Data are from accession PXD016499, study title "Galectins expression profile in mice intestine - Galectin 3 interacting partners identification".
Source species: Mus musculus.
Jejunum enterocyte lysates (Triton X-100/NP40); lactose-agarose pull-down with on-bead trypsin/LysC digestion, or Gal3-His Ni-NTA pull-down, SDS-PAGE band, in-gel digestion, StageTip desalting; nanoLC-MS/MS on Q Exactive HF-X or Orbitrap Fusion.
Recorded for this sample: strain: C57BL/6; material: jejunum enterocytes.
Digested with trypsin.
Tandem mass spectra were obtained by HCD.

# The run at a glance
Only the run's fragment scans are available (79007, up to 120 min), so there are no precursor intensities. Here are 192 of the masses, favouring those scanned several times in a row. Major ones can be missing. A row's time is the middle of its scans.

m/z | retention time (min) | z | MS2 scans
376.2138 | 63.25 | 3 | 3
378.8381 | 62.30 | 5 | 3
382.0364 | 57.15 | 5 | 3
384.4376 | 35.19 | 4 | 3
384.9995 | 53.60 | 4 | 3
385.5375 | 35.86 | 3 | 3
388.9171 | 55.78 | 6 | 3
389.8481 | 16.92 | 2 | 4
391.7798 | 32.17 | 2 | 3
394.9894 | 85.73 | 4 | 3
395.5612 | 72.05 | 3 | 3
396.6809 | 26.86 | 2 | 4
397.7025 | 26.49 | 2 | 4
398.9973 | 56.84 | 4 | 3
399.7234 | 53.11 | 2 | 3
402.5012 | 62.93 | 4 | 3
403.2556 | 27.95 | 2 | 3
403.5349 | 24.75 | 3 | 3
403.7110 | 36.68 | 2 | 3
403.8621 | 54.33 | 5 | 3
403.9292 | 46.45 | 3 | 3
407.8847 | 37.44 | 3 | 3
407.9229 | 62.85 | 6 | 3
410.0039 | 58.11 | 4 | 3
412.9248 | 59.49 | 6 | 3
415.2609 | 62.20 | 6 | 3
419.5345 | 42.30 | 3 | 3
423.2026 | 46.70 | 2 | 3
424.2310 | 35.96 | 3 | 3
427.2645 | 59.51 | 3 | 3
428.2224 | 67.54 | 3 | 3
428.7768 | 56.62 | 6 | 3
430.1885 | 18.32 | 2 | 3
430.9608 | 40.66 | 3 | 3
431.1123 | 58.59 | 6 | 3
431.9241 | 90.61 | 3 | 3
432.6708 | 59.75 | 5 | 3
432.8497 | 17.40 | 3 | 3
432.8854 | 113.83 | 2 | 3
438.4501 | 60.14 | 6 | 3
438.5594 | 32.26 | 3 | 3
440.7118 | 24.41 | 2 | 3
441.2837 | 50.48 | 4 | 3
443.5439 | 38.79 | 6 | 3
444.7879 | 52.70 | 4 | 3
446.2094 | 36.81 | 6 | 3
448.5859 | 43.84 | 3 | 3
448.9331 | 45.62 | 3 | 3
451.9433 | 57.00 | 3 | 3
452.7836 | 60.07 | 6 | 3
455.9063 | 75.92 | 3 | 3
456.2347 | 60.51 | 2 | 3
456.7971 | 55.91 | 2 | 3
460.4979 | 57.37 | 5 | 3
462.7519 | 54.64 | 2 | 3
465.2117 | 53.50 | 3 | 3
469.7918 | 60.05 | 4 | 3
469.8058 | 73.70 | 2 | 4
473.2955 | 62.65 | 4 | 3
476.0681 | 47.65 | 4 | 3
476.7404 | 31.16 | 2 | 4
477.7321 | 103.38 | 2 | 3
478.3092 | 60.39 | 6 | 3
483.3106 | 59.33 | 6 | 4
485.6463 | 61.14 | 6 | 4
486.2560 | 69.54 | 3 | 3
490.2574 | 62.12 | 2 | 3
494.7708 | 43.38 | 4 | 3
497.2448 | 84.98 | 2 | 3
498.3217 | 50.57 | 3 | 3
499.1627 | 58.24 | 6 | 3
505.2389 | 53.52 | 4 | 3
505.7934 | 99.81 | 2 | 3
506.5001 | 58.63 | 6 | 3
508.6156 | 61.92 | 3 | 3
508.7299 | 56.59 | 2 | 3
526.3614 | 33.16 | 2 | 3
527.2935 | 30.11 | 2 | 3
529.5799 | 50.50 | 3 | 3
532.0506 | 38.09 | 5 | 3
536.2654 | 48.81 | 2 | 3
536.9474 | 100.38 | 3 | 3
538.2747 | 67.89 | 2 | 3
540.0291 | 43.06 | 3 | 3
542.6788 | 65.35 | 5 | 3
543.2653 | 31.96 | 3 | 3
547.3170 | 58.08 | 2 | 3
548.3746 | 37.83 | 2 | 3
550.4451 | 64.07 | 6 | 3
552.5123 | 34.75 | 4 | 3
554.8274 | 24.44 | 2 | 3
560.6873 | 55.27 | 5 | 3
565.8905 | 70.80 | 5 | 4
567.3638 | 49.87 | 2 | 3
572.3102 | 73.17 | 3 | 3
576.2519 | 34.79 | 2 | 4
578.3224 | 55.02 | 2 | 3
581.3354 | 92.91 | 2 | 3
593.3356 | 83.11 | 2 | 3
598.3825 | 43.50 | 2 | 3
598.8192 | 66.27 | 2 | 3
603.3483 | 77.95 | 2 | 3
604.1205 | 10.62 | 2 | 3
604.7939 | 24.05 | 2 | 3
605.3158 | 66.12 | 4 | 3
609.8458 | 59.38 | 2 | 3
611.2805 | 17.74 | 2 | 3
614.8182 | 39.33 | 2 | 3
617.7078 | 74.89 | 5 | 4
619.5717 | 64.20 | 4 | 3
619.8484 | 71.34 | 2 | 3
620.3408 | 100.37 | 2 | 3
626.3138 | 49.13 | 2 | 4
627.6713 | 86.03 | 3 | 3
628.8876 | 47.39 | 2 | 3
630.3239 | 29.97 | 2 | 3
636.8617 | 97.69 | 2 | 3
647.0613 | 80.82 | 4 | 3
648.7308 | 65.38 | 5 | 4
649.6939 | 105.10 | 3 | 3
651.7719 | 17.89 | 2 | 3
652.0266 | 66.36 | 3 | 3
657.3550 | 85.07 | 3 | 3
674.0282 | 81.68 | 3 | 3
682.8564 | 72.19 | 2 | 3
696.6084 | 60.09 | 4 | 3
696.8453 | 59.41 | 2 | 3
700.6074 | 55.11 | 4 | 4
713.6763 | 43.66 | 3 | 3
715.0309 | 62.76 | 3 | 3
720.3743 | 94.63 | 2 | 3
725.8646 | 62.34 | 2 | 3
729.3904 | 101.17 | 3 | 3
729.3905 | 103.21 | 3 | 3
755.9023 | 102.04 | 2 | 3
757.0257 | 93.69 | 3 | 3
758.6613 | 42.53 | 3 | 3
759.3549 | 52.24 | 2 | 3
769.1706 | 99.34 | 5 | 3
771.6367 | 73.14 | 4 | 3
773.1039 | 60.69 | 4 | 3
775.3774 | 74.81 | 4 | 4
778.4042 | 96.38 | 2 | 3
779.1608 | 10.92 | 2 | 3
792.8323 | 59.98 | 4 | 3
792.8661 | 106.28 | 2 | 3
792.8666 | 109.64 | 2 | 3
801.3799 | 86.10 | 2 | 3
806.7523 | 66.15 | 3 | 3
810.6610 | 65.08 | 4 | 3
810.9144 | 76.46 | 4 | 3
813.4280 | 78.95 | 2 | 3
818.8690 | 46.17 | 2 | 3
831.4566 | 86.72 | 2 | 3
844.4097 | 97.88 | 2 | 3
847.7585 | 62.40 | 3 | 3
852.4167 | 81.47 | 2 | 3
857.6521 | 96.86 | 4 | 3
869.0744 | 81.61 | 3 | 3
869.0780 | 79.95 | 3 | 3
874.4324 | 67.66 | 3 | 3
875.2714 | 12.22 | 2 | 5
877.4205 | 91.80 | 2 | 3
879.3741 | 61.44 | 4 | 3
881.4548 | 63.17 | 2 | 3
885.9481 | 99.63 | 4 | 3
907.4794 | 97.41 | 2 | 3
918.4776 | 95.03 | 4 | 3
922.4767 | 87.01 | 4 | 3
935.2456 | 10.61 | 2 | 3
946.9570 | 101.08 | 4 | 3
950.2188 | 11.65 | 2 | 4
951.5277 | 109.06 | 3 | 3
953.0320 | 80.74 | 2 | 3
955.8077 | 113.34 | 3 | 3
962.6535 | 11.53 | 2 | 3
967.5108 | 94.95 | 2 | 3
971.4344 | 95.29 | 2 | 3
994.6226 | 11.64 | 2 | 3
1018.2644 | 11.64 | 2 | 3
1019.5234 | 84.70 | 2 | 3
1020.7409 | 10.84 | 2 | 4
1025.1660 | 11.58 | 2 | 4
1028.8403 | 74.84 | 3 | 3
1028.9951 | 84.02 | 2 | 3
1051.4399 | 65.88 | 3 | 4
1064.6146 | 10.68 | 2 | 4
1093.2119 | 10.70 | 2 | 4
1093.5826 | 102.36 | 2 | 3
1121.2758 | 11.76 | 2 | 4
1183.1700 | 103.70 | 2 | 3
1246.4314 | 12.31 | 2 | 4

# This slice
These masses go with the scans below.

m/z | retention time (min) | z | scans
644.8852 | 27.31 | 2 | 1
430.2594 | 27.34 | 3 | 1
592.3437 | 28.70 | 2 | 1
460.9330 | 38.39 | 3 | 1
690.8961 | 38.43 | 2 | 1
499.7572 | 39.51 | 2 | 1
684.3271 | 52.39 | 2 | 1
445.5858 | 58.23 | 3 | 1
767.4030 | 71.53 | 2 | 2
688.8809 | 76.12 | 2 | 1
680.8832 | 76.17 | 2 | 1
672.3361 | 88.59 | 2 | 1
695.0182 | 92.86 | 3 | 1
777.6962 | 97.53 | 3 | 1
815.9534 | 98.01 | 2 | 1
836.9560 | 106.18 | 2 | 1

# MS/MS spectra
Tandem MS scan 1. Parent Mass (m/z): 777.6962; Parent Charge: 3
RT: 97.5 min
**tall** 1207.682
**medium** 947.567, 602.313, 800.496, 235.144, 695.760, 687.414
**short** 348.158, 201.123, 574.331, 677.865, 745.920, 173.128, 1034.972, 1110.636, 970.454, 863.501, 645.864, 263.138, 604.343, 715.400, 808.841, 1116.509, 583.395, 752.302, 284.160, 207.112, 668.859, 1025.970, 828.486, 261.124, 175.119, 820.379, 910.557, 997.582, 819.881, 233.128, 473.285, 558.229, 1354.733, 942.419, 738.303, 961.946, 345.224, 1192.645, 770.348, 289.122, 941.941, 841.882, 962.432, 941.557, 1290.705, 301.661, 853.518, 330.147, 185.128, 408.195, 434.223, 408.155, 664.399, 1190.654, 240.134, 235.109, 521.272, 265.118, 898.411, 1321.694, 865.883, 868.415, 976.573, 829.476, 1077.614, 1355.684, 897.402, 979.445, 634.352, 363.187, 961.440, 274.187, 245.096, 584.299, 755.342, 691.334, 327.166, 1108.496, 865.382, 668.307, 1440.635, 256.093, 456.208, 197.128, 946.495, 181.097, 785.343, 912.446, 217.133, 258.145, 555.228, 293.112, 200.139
Call: VYEGSILEADC[Carbamidomethyl]DILIPAASEK and a calcium ion in place of two protons (+37.947 Da), position not fixed by the fragments, 0.90
Identified fragments: 602.31 = y(6), 235.14 = a(2), 1034.97 = y(19)²⁺, 970.45 = y(18)²⁺, 263.14 = b(2), 715.40 = y(7), 1116.51 = y(20)²⁺, 1025.97 = y(19)-H2O²⁺, 828.49 = y(8), 961.95 = y(18)-NH3²⁺, 941.94 = y(17)²⁺, 841.88 = y(15)²⁺, 941.56 = y(9), 301.66 = y(6)²⁺, 434.22 = y(4), 363.19 = y(3), 961.44 = y(18)-H2O²⁺, 584.30 = y(6)-H2O, 1440.64 = y(13), 785.34 = y(14)²⁺, 258.15 = y(2)-H2O

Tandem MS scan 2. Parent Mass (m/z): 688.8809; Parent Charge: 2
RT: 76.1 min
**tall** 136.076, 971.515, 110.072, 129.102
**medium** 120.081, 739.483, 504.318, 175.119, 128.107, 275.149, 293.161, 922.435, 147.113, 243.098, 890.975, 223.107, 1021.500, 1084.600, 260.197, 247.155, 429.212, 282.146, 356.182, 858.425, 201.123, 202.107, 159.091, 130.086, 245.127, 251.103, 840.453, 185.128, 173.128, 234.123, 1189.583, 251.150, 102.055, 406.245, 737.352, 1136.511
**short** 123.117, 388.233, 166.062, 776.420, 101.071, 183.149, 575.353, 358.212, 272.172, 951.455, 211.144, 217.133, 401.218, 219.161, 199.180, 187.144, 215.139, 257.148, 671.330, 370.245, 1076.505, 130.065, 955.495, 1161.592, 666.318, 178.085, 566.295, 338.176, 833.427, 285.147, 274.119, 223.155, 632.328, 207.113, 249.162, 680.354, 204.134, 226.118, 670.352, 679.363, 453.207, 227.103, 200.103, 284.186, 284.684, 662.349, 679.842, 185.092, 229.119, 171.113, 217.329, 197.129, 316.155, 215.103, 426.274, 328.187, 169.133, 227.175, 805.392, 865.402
Call: no peptide assigned

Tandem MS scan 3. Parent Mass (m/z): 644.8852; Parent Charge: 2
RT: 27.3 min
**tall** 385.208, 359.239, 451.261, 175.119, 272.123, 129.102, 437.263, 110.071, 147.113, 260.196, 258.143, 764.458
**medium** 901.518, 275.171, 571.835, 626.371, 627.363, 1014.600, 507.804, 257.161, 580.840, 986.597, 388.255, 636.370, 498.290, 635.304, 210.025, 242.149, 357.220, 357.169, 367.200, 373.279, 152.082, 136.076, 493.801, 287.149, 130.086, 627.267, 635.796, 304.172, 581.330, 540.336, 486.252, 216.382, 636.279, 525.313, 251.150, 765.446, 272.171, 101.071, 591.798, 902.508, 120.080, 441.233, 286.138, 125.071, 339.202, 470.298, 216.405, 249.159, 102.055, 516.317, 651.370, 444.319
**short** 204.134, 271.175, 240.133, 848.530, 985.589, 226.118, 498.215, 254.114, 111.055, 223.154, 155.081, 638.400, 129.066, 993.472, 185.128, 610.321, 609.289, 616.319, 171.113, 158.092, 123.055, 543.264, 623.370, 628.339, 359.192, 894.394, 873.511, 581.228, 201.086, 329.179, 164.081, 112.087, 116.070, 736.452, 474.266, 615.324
Call: FRHPLLHIQK, 0.99
Identified fragments: 451.26 = b(7)²⁺, 129.10 = y(1)-H2O, 110.07 = immonium H, 147.11 = y(1), 258.14 = y(2)-NH3, 764.46 = b(6), 901.52 = b(7), 275.17 = y(2), 571.84 = b(9)²⁺, 1014.60 = b(8), 507.80 = b(8)²⁺, 257.16 = y(2)-H2O, 388.26 = y(3), 636.37 = precursor-NH3²⁺, 287.15 = b(2)-NH3, 130.09 = y(1)-NH3, 304.17 = b(2), 525.31 = y(4), 101.07 = immonium Q, 120.08 = immonium F, 441.23 = b(3), 651.37 = b(5), 848.53 = y(7), 985.59 = y(8), 638.40 = y(5), 112.09 = immonium R-NH3

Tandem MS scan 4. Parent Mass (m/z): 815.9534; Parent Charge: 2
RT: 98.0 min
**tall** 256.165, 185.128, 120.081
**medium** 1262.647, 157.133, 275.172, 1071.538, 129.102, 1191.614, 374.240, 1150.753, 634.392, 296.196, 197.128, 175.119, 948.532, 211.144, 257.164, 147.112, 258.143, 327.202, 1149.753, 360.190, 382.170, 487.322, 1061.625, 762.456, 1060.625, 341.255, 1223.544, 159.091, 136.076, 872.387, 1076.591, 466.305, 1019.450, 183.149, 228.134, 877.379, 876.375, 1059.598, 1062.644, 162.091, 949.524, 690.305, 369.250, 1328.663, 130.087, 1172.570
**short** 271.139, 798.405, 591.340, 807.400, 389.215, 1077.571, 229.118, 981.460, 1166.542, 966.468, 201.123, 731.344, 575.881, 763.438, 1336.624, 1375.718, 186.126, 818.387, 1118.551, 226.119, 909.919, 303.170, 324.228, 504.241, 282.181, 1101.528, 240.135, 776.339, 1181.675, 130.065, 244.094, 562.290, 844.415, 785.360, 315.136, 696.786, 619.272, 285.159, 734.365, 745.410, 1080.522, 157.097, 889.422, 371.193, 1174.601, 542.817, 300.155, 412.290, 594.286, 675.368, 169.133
Call: LAALADQWQFLVQK, 0.99
Identified fragments: 256.17 = b(3), 185.13 = b(2), 120.08 = immonium F, 1262.65 = y(10), 157.13 = a(2), 275.17 = y(2), 129.10 = y(1)-H2O, 1191.61 = y(9), 374.24 = y(3), 634.39 = y(5), 948.53 = y(7), 147.11 = y(1), 258.14 = y(2)-NH3, 327.20 = AALA internal, 487.32 = y(4), 762.46 = y(6), 341.26 = a(4), 159.09 = immonium W, 1076.59 = y(8), 228.13 = VQ internal, 369.25 = b(4), 130.09 = y(1)-NH3, 389.22 = QFL internal, 1375.72 = y(11), 244.09 = DQ internal, 371.19 = ALAD internal, 1174.60 = y(9)-NH3, 300.16 = LAD internal

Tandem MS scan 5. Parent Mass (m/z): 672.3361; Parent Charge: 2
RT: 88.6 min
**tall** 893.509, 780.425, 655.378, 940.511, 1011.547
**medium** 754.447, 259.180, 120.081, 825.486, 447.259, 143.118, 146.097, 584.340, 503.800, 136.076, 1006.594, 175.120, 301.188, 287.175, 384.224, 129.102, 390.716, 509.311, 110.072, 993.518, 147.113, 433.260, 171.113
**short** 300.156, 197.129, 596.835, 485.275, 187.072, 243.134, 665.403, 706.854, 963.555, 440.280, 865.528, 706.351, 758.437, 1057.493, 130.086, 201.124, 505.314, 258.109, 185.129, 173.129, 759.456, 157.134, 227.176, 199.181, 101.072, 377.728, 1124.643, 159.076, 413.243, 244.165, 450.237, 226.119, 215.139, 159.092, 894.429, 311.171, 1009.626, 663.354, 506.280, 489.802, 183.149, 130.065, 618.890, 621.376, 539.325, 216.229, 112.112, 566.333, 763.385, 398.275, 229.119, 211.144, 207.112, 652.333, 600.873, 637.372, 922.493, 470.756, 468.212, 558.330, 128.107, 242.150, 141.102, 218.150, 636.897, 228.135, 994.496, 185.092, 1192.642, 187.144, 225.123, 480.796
Call: [Delta:H(2)C(2)]-IFYNQAIM[Oxidation]SSK, 0.40; else other, 0.60
Identified fragments: 259.18 = a(2), 120.08 = immonium F, 136.08 = immonium Y, 287.18 = b(2), 129.10 = y(1)-H2O, 147.11 = y(1), 1057.49 = y(9), 130.09 = y(1)-NH3, 101.07 = immonium Q, 450.24 = b(3), 894.43 = y(8), 112.11 = a(1), 763.39 = b(6), 652.33 = y(6), 468.21 = y(4)

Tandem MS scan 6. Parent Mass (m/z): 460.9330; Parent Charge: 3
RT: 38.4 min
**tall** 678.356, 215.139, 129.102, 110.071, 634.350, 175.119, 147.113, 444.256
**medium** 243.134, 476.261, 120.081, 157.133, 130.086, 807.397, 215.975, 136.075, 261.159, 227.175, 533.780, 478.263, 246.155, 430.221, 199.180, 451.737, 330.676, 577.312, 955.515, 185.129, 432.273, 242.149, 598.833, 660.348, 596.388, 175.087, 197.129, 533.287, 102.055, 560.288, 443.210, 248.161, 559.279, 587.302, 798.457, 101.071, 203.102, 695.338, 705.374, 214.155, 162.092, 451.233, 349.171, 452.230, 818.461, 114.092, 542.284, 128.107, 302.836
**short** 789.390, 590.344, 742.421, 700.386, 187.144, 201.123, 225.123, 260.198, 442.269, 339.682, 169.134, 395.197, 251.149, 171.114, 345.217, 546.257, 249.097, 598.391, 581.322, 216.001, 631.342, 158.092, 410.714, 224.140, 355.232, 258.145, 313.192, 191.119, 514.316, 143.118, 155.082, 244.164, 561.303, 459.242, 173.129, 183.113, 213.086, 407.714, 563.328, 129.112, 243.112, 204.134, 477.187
Call: IAIQHLDKISDK, 0.99
Identified fragments: 129.10 = y(1)-H2O, 110.07 = immonium H, 634.35 = y(11)²⁺, 147.11 = y(1), 157.13 = a(2), 130.09 = y(1)-NH3, 533.78 = y(9)-NH3²⁺, 478.26 = y(8)²⁺, 955.52 = y(8), 185.13 = b(2), 598.83 = y(10)²⁺, 175.09 = y(3)²⁺, 533.29 = y(9)-H2O²⁺, 101.07 = immonium Q, 705.37 = y(6), 349.17 = y(3), 818.46 = y(7), 542.28 = y(9)²⁺, 590.34 = y(5), 563.33 = b(5)

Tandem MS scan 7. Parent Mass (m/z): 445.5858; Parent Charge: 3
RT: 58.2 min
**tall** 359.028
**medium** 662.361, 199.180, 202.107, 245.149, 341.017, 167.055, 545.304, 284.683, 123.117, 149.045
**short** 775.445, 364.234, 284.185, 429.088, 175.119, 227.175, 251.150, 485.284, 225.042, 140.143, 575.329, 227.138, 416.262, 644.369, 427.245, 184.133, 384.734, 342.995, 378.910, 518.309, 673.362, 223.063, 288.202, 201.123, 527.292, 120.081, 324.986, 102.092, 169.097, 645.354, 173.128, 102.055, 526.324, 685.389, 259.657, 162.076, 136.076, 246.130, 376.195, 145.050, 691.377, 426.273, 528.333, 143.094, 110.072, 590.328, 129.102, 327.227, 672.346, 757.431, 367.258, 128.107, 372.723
Call: IHLPETVEQLR, 0.90
Identified fragments: 545.30 = y(4), 364.23 = b(3), 175.12 = y(1), 251.15 = b(2), 416.26 = y(3), 644.37 = y(5), 673.36 = b(6)-H2O, 288.20 = y(2), 527.29 = y(4)-H2O, 102.06 = immonium E, 691.38 = b(6), 110.07 = immonium H, 590.33 = b(5)

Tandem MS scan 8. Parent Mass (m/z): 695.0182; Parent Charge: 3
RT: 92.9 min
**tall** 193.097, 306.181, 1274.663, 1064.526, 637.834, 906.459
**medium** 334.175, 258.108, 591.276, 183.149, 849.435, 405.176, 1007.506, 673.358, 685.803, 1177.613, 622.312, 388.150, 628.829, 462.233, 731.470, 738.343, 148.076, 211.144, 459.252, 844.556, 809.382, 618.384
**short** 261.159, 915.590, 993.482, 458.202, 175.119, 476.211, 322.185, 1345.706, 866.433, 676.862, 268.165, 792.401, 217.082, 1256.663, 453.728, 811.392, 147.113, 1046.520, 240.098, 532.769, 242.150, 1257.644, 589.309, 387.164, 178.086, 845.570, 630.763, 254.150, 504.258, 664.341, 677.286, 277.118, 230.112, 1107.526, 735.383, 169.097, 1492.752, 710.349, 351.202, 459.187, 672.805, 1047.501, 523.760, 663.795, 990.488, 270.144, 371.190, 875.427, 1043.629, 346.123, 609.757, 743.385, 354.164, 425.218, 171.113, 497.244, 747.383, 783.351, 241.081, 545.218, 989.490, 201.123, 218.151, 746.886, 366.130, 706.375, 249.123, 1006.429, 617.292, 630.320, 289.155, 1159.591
Call: [Carbamidomethyl]-YLQEFAPLGTGGGLYHFR, 0.75; else other, 0.25
Identified fragments: 193.10 = a(1), 306.18 = a(2), 1274.66 = y(12), 1064.53 = y(10), 637.83 = y(12)²⁺, 906.46 = y(8), 334.18 = b(2), 258.11 = QE internal, 591.28 = b(4), 183.15 = PL-CO internal, 849.44 = y(7), 405.18 = QEF internal, 1007.51 = y(9), 673.36 = y(13)²⁺, 1177.61 = y(11), 622.31 = y(4), 628.83 = y(12)-H2O²⁺, 462.23 = b(3), 738.34 = b(5), 211.14 = PL internal, 459.25 = y(3), 809.38 = b(6), 175.12 = y(1), 476.21 = QEFA internal, 322.19 = y(2), 1345.71 = y(13), 866.43 = y(16)-H2O²⁺, 268.17 = PLG internal, 792.40 = y(6), 1256.66 = y(12)-H2O, 453.73 = y(8)²⁺, 1046.52 = y(10)-H2O, 240.10 = QE-H2O internal, 532.77 = y(10)²⁺, 242.15 = LQ internal, 1257.64 = y(12)-NH3, 589.31 = y(11)²⁺, 387.16 = QEF-H2O internal, 504.26 = y(9)²⁺, 664.34 = y(13)-H2O²⁺, 277.12 = EF internal, 230.11 = QE-CO internal, 735.38 = y(5), 169.10 = AP internal, 1492.75 = y(14), 710.35 = a(5), 1047.50 = y(10)-NH3, 523.76 = y(10)-H2O²⁺, 990.49 = y(9)-NH3, 371.19 = LQE internal, 875.43 = y(16)²⁺, 425.22 = y(7)²⁺, 171.11 = LG internal, 747.38 = y(14)²⁺+i, 989.49 = y(9)-H2O, 746.89 = y(14)²⁺, 249.12 = EF-CO internal, 1159.59 = b(10)-H2O

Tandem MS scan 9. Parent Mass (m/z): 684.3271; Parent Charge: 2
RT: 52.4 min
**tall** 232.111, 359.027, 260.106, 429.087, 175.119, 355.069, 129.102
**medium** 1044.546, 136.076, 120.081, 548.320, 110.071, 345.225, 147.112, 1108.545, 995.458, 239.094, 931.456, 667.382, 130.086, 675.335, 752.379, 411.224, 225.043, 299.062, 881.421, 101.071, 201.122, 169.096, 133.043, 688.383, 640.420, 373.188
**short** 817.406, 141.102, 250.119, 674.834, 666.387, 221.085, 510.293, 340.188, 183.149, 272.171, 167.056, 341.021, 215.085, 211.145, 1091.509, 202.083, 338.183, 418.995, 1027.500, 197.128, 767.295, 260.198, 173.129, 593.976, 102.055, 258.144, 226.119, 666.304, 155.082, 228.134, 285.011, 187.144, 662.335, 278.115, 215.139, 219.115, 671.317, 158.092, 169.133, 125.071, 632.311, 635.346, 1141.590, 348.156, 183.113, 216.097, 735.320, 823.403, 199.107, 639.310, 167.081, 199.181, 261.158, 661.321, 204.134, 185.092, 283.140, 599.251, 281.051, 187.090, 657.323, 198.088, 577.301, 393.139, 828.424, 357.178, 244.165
Call: C[Carbamidomethyl]VLNEGM[Oxidation]PIYR, 0.99
Identified fragments: 232.11 = a(2), 260.11 = b(2), 175.12 = y(1), 1044.55 = y(9)-CH4SO, 136.08 = immonium Y, 548.32 = y(4), 1108.55 = y(9), 995.46 = y(8), 752.38 = y(6), 881.42 = y(7), 133.04 = a(1), 373.19 = b(3), 1091.51 = y(9)-NH3, 338.18 = y(2), 102.06 = immonium E, 158.09 = y(1)-NH3, 599.25 = b(5)-NH3, 357.18 = LNE internal

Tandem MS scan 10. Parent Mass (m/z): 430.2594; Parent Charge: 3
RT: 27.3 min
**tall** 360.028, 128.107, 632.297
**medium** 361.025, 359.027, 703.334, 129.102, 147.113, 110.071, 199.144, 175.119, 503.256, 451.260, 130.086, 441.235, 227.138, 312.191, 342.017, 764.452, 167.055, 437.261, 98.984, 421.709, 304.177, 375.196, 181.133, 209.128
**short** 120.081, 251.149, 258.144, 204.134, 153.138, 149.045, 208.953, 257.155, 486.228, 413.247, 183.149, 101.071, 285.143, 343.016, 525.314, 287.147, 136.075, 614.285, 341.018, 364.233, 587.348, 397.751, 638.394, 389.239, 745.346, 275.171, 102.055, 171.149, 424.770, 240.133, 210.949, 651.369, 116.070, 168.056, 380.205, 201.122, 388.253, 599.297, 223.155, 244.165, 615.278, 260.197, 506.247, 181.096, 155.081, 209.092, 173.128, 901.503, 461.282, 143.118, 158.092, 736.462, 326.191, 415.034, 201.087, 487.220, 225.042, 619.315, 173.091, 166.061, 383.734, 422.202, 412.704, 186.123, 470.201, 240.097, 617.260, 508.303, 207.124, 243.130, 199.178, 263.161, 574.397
The same neutral mass as scan 3, in a different charge state and at about the same time. Shared peaks include scan 3's b(6), b(7), b(7)²⁺, y(1), y(2), y(3), y(4) and y(5).
Call: FRHPLLHIQK, 0.99
Identified fragments: 129.10 = y(1)-H2O, 147.11 = y(1), 110.07 = immonium H, 451.26 = b(7)²⁺, 130.09 = y(1)-NH3, 441.24 = b(3), 764.45 = b(6), 304.18 = b(2), 120.08 = immonium F, 258.14 = y(2)-NH3, 413.25 = a(3), 101.07 = immonium Q, 525.31 = y(4), 287.15 = b(2)-NH3, 364.23 = LLH internal, 638.39 = y(5), 275.17 = y(2), 424.77 = y(7)²⁺, 651.37 = b(5), 388.25 = y(3), 901.50 = b(7), 736.46 = a(6), 326.19 = b(5)²⁺, 263.16 = y(4)²⁺

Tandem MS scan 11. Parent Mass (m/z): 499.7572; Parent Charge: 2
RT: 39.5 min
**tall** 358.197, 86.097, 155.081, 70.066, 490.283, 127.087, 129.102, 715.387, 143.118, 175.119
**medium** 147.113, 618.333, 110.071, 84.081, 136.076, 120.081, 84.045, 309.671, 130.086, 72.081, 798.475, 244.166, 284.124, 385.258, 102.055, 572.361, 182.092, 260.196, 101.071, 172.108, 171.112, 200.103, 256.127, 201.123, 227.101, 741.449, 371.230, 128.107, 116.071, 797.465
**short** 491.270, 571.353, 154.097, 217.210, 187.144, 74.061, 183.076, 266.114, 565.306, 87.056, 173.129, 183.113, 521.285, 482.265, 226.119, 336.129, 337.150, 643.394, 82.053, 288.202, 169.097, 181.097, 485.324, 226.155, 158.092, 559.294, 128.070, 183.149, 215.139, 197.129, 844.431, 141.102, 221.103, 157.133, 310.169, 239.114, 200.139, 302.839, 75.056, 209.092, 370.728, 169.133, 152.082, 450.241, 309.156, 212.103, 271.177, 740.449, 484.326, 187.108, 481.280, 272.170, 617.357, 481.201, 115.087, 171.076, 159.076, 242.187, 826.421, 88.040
Call: GPEPPAFQR, 0.99
Identified fragments: 358.20 = y(6)²⁺, 155.08 = b(2), 70.07 = immonium P, 127.09 = a(2), 715.39 = y(6), 175.12 = y(1), 618.33 = y(5), 120.08 = immonium F, 84.05 = immonium E-H2O, 309.67 = y(5)²⁺, 284.12 = b(3), 102.06 = immonium E, 101.07 = immonium Q, 256.13 = a(3), 266.11 = b(3)-H2O, 521.29 = y(4), 158.09 = y(1)-NH3, 844.43 = y(7), 450.24 = y(3), 826.42 = y(7)-H2O

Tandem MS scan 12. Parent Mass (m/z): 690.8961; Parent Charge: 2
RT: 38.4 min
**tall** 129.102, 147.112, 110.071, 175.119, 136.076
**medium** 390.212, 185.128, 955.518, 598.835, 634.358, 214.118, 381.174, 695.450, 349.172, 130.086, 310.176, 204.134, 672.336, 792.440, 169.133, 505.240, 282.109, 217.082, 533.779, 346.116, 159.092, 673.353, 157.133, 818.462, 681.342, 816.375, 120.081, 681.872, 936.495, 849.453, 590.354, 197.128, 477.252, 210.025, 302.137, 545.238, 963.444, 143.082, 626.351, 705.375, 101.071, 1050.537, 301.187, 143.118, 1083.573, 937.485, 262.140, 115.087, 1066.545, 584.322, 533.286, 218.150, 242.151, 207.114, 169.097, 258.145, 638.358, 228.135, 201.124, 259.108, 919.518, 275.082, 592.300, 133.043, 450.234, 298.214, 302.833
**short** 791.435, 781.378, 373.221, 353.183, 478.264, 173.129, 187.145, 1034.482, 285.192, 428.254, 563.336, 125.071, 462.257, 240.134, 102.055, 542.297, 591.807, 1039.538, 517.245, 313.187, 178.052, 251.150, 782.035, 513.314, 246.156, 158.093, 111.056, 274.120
The same neutral mass as scan 6, in a different charge state and at about the same time. Recurring here: that scan's y(5), y(6), y(7), y(8), y(8)²⁺, y(9)²⁺, y(10)²⁺ and y(11)²⁺.
Call: IAIQHLDKISDK, 0.99
Identified fragments: 129.10 = y(1)-H2O, 147.11 = y(1), 110.07 = immonium H, 185.13 = b(2), 955.52 = y(8), 598.84 = y(10)²⁺, 634.36 = y(11)²⁺, 349.17 = y(3), 130.09 = y(1)-NH3, 533.78 = y(9)-NH3²⁺, 157.13 = a(2), 818.46 = y(7), 590.35 = y(5), 705.38 = y(6), 101.07 = immonium Q, 1083.57 = y(9), 262.14 = y(2), 1066.55 = y(9)-NH3, 533.29 = y(9)-H2O²⁺, 298.21 = b(3), 791.44 = b(7), 478.26 = y(8)²⁺, 563.34 = b(5), 462.26 = y(4), 542.30 = y(9)²⁺, 313.19 = AIQ internal

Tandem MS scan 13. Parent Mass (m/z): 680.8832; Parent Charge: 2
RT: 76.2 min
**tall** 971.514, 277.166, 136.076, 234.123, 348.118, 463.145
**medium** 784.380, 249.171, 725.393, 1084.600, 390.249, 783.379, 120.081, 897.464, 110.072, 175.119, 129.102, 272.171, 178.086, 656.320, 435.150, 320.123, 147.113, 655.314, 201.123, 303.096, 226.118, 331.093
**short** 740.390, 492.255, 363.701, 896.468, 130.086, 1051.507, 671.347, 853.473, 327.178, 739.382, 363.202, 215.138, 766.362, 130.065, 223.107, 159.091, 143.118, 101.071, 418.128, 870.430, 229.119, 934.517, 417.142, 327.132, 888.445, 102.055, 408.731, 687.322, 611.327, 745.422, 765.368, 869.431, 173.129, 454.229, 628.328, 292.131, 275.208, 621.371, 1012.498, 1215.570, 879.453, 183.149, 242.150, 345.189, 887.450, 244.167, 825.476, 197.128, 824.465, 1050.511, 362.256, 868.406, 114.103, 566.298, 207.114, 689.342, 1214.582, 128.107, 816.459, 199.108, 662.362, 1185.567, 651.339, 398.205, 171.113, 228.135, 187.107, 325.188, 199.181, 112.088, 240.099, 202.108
Relative to scan 7, this peptide measures about 26.02 Da heavier. The peaks in common include scan 7's y(1). Shifted by that mass: scan 7's b(2) to 277.17, b(3) to 390.25.
Call: [Delta:H(2)C(2)]-IHLPETVEQLR, 0.75; else other, 0.25
Identified fragments: 971.51 = y(8), 277.17 = b(2), 249.17 = a(2), 1084.60 = y(9), 390.25 = b(3), 110.07 = immonium H, 175.12 = y(1), 101.07 = immonium Q, 102.06 = immonium E, 408.73 = b(7)²⁺, 611.33 = y(10)²⁺, 745.42 = y(6), 362.26 = a(3), 816.46 = b(7), 112.09 = immonium R-NH3

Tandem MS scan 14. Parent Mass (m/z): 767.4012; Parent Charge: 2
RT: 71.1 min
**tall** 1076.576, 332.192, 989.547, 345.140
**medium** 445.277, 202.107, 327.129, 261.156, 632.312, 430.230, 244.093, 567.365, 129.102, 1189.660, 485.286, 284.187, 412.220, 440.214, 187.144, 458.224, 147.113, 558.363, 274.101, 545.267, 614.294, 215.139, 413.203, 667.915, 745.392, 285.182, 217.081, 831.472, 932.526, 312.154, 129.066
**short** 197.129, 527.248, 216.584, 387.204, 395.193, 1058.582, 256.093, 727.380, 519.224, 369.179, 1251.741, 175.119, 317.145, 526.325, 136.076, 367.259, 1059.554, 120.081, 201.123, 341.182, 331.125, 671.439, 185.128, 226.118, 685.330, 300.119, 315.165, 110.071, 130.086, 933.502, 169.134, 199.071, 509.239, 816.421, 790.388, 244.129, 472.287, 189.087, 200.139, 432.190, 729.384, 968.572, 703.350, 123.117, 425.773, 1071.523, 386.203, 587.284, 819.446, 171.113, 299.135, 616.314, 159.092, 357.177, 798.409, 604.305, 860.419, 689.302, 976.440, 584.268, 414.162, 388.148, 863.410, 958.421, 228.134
Call: AGDTLSGTC[Carbamidomethyl]LLIANK, 0.99
Identified fragments: 1076.58 = y(10), 332.19 = y(3), 989.55 = y(9), 345.14 = b(4), 445.28 = y(4), 327.13 = b(4)-H2O, 261.16 = y(2), 430.23 = a(5), 244.09 = b(3), 129.10 = y(1)-H2O, 1189.66 = y(11), 440.21 = b(5)-H2O, 187.14 = TL-CO internal, 458.22 = b(5), 147.11 = y(1), 558.36 = y(5), 215.14 = TL internal, 217.08 = DT internal, 831.47 = y(7), 932.53 = y(8), 129.07 = b(2), 197.13 = TL-H2O internal, 527.25 = b(6)-H2O, 387.20 = C[Carbamidomethyl]LL internal, 317.15 = a(4), 1059.55 = y(10)-NH3, 201.12 = LS internal, 671.44 = y(6), 185.13 = IA internal, 315.17 = y(3)-NH3, 130.09 = y(1)-NH3, 199.07 = DT-H2O internal, 244.13 = y(2)-NH3, 189.09 = DT-CO internal, 432.19 = GTC[Carbamidomethyl]L internal, 1071.52 = b(11)-H2O, 976.44 = b(10), 584.27 = b(7)-H2O, 958.42 = b(10)-H2O

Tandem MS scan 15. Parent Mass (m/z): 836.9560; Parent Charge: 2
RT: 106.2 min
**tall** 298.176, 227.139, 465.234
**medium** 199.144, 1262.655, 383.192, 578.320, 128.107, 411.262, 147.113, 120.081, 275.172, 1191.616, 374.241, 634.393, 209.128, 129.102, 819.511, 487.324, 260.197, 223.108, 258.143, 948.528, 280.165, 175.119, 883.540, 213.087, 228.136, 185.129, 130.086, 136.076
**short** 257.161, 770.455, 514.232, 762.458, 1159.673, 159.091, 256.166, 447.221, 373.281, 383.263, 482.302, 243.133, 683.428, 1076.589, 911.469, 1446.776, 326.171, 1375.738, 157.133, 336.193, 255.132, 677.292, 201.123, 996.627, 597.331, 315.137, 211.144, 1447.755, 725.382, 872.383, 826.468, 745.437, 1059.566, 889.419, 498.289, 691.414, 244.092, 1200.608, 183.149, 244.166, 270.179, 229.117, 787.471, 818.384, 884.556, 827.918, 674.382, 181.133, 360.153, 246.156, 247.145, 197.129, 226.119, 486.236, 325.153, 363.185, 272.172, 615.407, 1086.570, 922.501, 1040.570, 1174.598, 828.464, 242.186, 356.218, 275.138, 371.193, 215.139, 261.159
Against scan 4, this peptide measures about 42.01 Da heavier. Recurring here: that scan's y(4), y(5), y(6), y(7), y(8), y(9), y(10) and y(11). Moved by the same mass: scan 4's b(2) to 227.14, b(3) to 298.18, b(4) to 411.26.
Call: [Acetyl]-LAALADQWQFLVQK, 0.85; else other, 0.15
Identified fragments: 298.18 = b(3), 227.14 = b(2), 199.14 = a(2), 1262.66 = y(10), 128.11 = a(1), 411.26 = b(4), 147.11 = y(1), 120.08 = immonium F, 275.17 = y(2), 1191.62 = y(9), 374.24 = y(3), 634.39 = y(5), 209.13 = b(2)-H2O, 129.10 = y(1)-H2O, 487.32 = y(4), 258.14 = y(2)-NH3, 948.53 = y(7), 280.17 = b(3)-H2O, 228.14 = VQ internal, 185.13 = AL internal, 130.09 = y(1)-NH3, 257.16 = y(2)-H2O, 762.46 = y(6), 159.09 = immonium W, 256.17 = AAL internal, 383.26 = a(4), 482.30 = b(5), 1076.59 = y(8), 911.47 = b(8), 1446.78 = y(12), 1375.74 = y(11), 157.13 = AL-CO internal, 597.33 = b(6), 725.38 = b(7), 1059.57 = y(8)-NH3, 244.09 = DQ internal, 270.18 = a(3), 1174.60 = y(9)-NH3, 371.19 = ALAD internal, 261.16 = FL internal

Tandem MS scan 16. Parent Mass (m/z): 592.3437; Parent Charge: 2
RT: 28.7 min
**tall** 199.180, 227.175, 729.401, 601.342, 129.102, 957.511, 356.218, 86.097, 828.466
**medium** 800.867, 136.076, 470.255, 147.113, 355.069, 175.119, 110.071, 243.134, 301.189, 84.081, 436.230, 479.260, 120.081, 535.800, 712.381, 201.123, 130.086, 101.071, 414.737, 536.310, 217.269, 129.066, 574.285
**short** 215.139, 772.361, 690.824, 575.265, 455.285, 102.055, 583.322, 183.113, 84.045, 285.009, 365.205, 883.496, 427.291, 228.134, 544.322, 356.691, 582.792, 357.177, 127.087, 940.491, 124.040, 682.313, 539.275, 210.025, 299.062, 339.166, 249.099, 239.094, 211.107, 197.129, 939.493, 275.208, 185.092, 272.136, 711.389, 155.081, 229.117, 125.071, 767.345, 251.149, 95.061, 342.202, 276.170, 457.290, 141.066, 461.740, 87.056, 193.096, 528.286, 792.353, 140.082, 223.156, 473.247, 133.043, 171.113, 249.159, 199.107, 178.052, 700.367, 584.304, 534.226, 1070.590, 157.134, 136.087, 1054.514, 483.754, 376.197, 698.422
Call: LLEVQGSRPGK, 0.99
Identified fragments: 199.18 = a(2), 227.18 = b(2), 729.40 = y(7), 601.34 = y(6), 129.10 = y(1)-H2O, 957.51 = y(9), 356.22 = b(3), 86.10 = immonium L/I, 828.47 = y(8), 470.26 = y(9)-H2O²⁺, 147.11 = y(1), 243.13 = LE internal, 301.19 = y(3), 84.08 = immonium K-NH3, 479.26 = y(9)²⁺, 535.80 = y(10)²⁺, 712.38 = y(7)-NH3, 201.12 = EV-CO internal, 130.09 = y(1)-NH3, 101.07 = immonium Q, 414.74 = y(8)²⁺, 215.14 = LE-CO internal, 455.29 = b(4), 102.06 = immonium E, 84.05 = immonium E-H2O, 365.21 = y(7)²⁺, 883.50 = b(8), 427.29 = a(4), 228.13 = VQ internal, 544.32 = y(5), 356.69 = y(7)-NH3²⁺, 357.18 = EVQ internal, 127.09 = PG-CO internal, 940.49 = y(9)-NH3, 339.17 = EVQ-H2O internal, 211.11 = EV-H2O internal, 939.49 = y(9)-H2O, 711.39 = y(7)-H2O, 155.08 = PG internal, 229.12 = EV internal, 342.20 = LEV internal, 457.29 = y(4), 1070.59 = y(10)

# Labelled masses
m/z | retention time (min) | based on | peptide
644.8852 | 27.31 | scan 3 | FRHPLLHIQK
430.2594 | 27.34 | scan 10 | FRHPLLHIQK
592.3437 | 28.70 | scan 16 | LLEVQGSRPGK
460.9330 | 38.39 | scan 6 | IAIQHLDKISDK
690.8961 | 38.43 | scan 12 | IAIQHLDKISDK
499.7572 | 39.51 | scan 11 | GPEPPAFQR
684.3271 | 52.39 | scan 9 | C[Carbamidomethyl]VLNEGM[Oxidation]PIYR
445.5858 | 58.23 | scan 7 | IHLPETVEQLR
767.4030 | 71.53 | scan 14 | AGDTLSGTC[Carbamidomethyl]LLIANK
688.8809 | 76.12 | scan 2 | unknown
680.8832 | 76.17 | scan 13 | [Delta:H(2)C(2)]-IHLPETVEQLR (uncertain)
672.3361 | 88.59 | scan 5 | [Delta:H(2)C(2)]-IFYNQAIM[Oxidation]SSK (only a guess)
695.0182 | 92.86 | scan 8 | [Carbamidomethyl]-YLQEFAPLGTGGGLYHFR (uncertain)
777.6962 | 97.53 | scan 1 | VYEGSILEADC[Carbamidomethyl]DILIPAASEK, carrying a calcium ion in place of two protons (+37.947 Da) at an undetermined site
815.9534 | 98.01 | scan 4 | LAALADQWQFLVQK
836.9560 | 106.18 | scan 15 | [Acetyl]-LAALADQWQFLVQK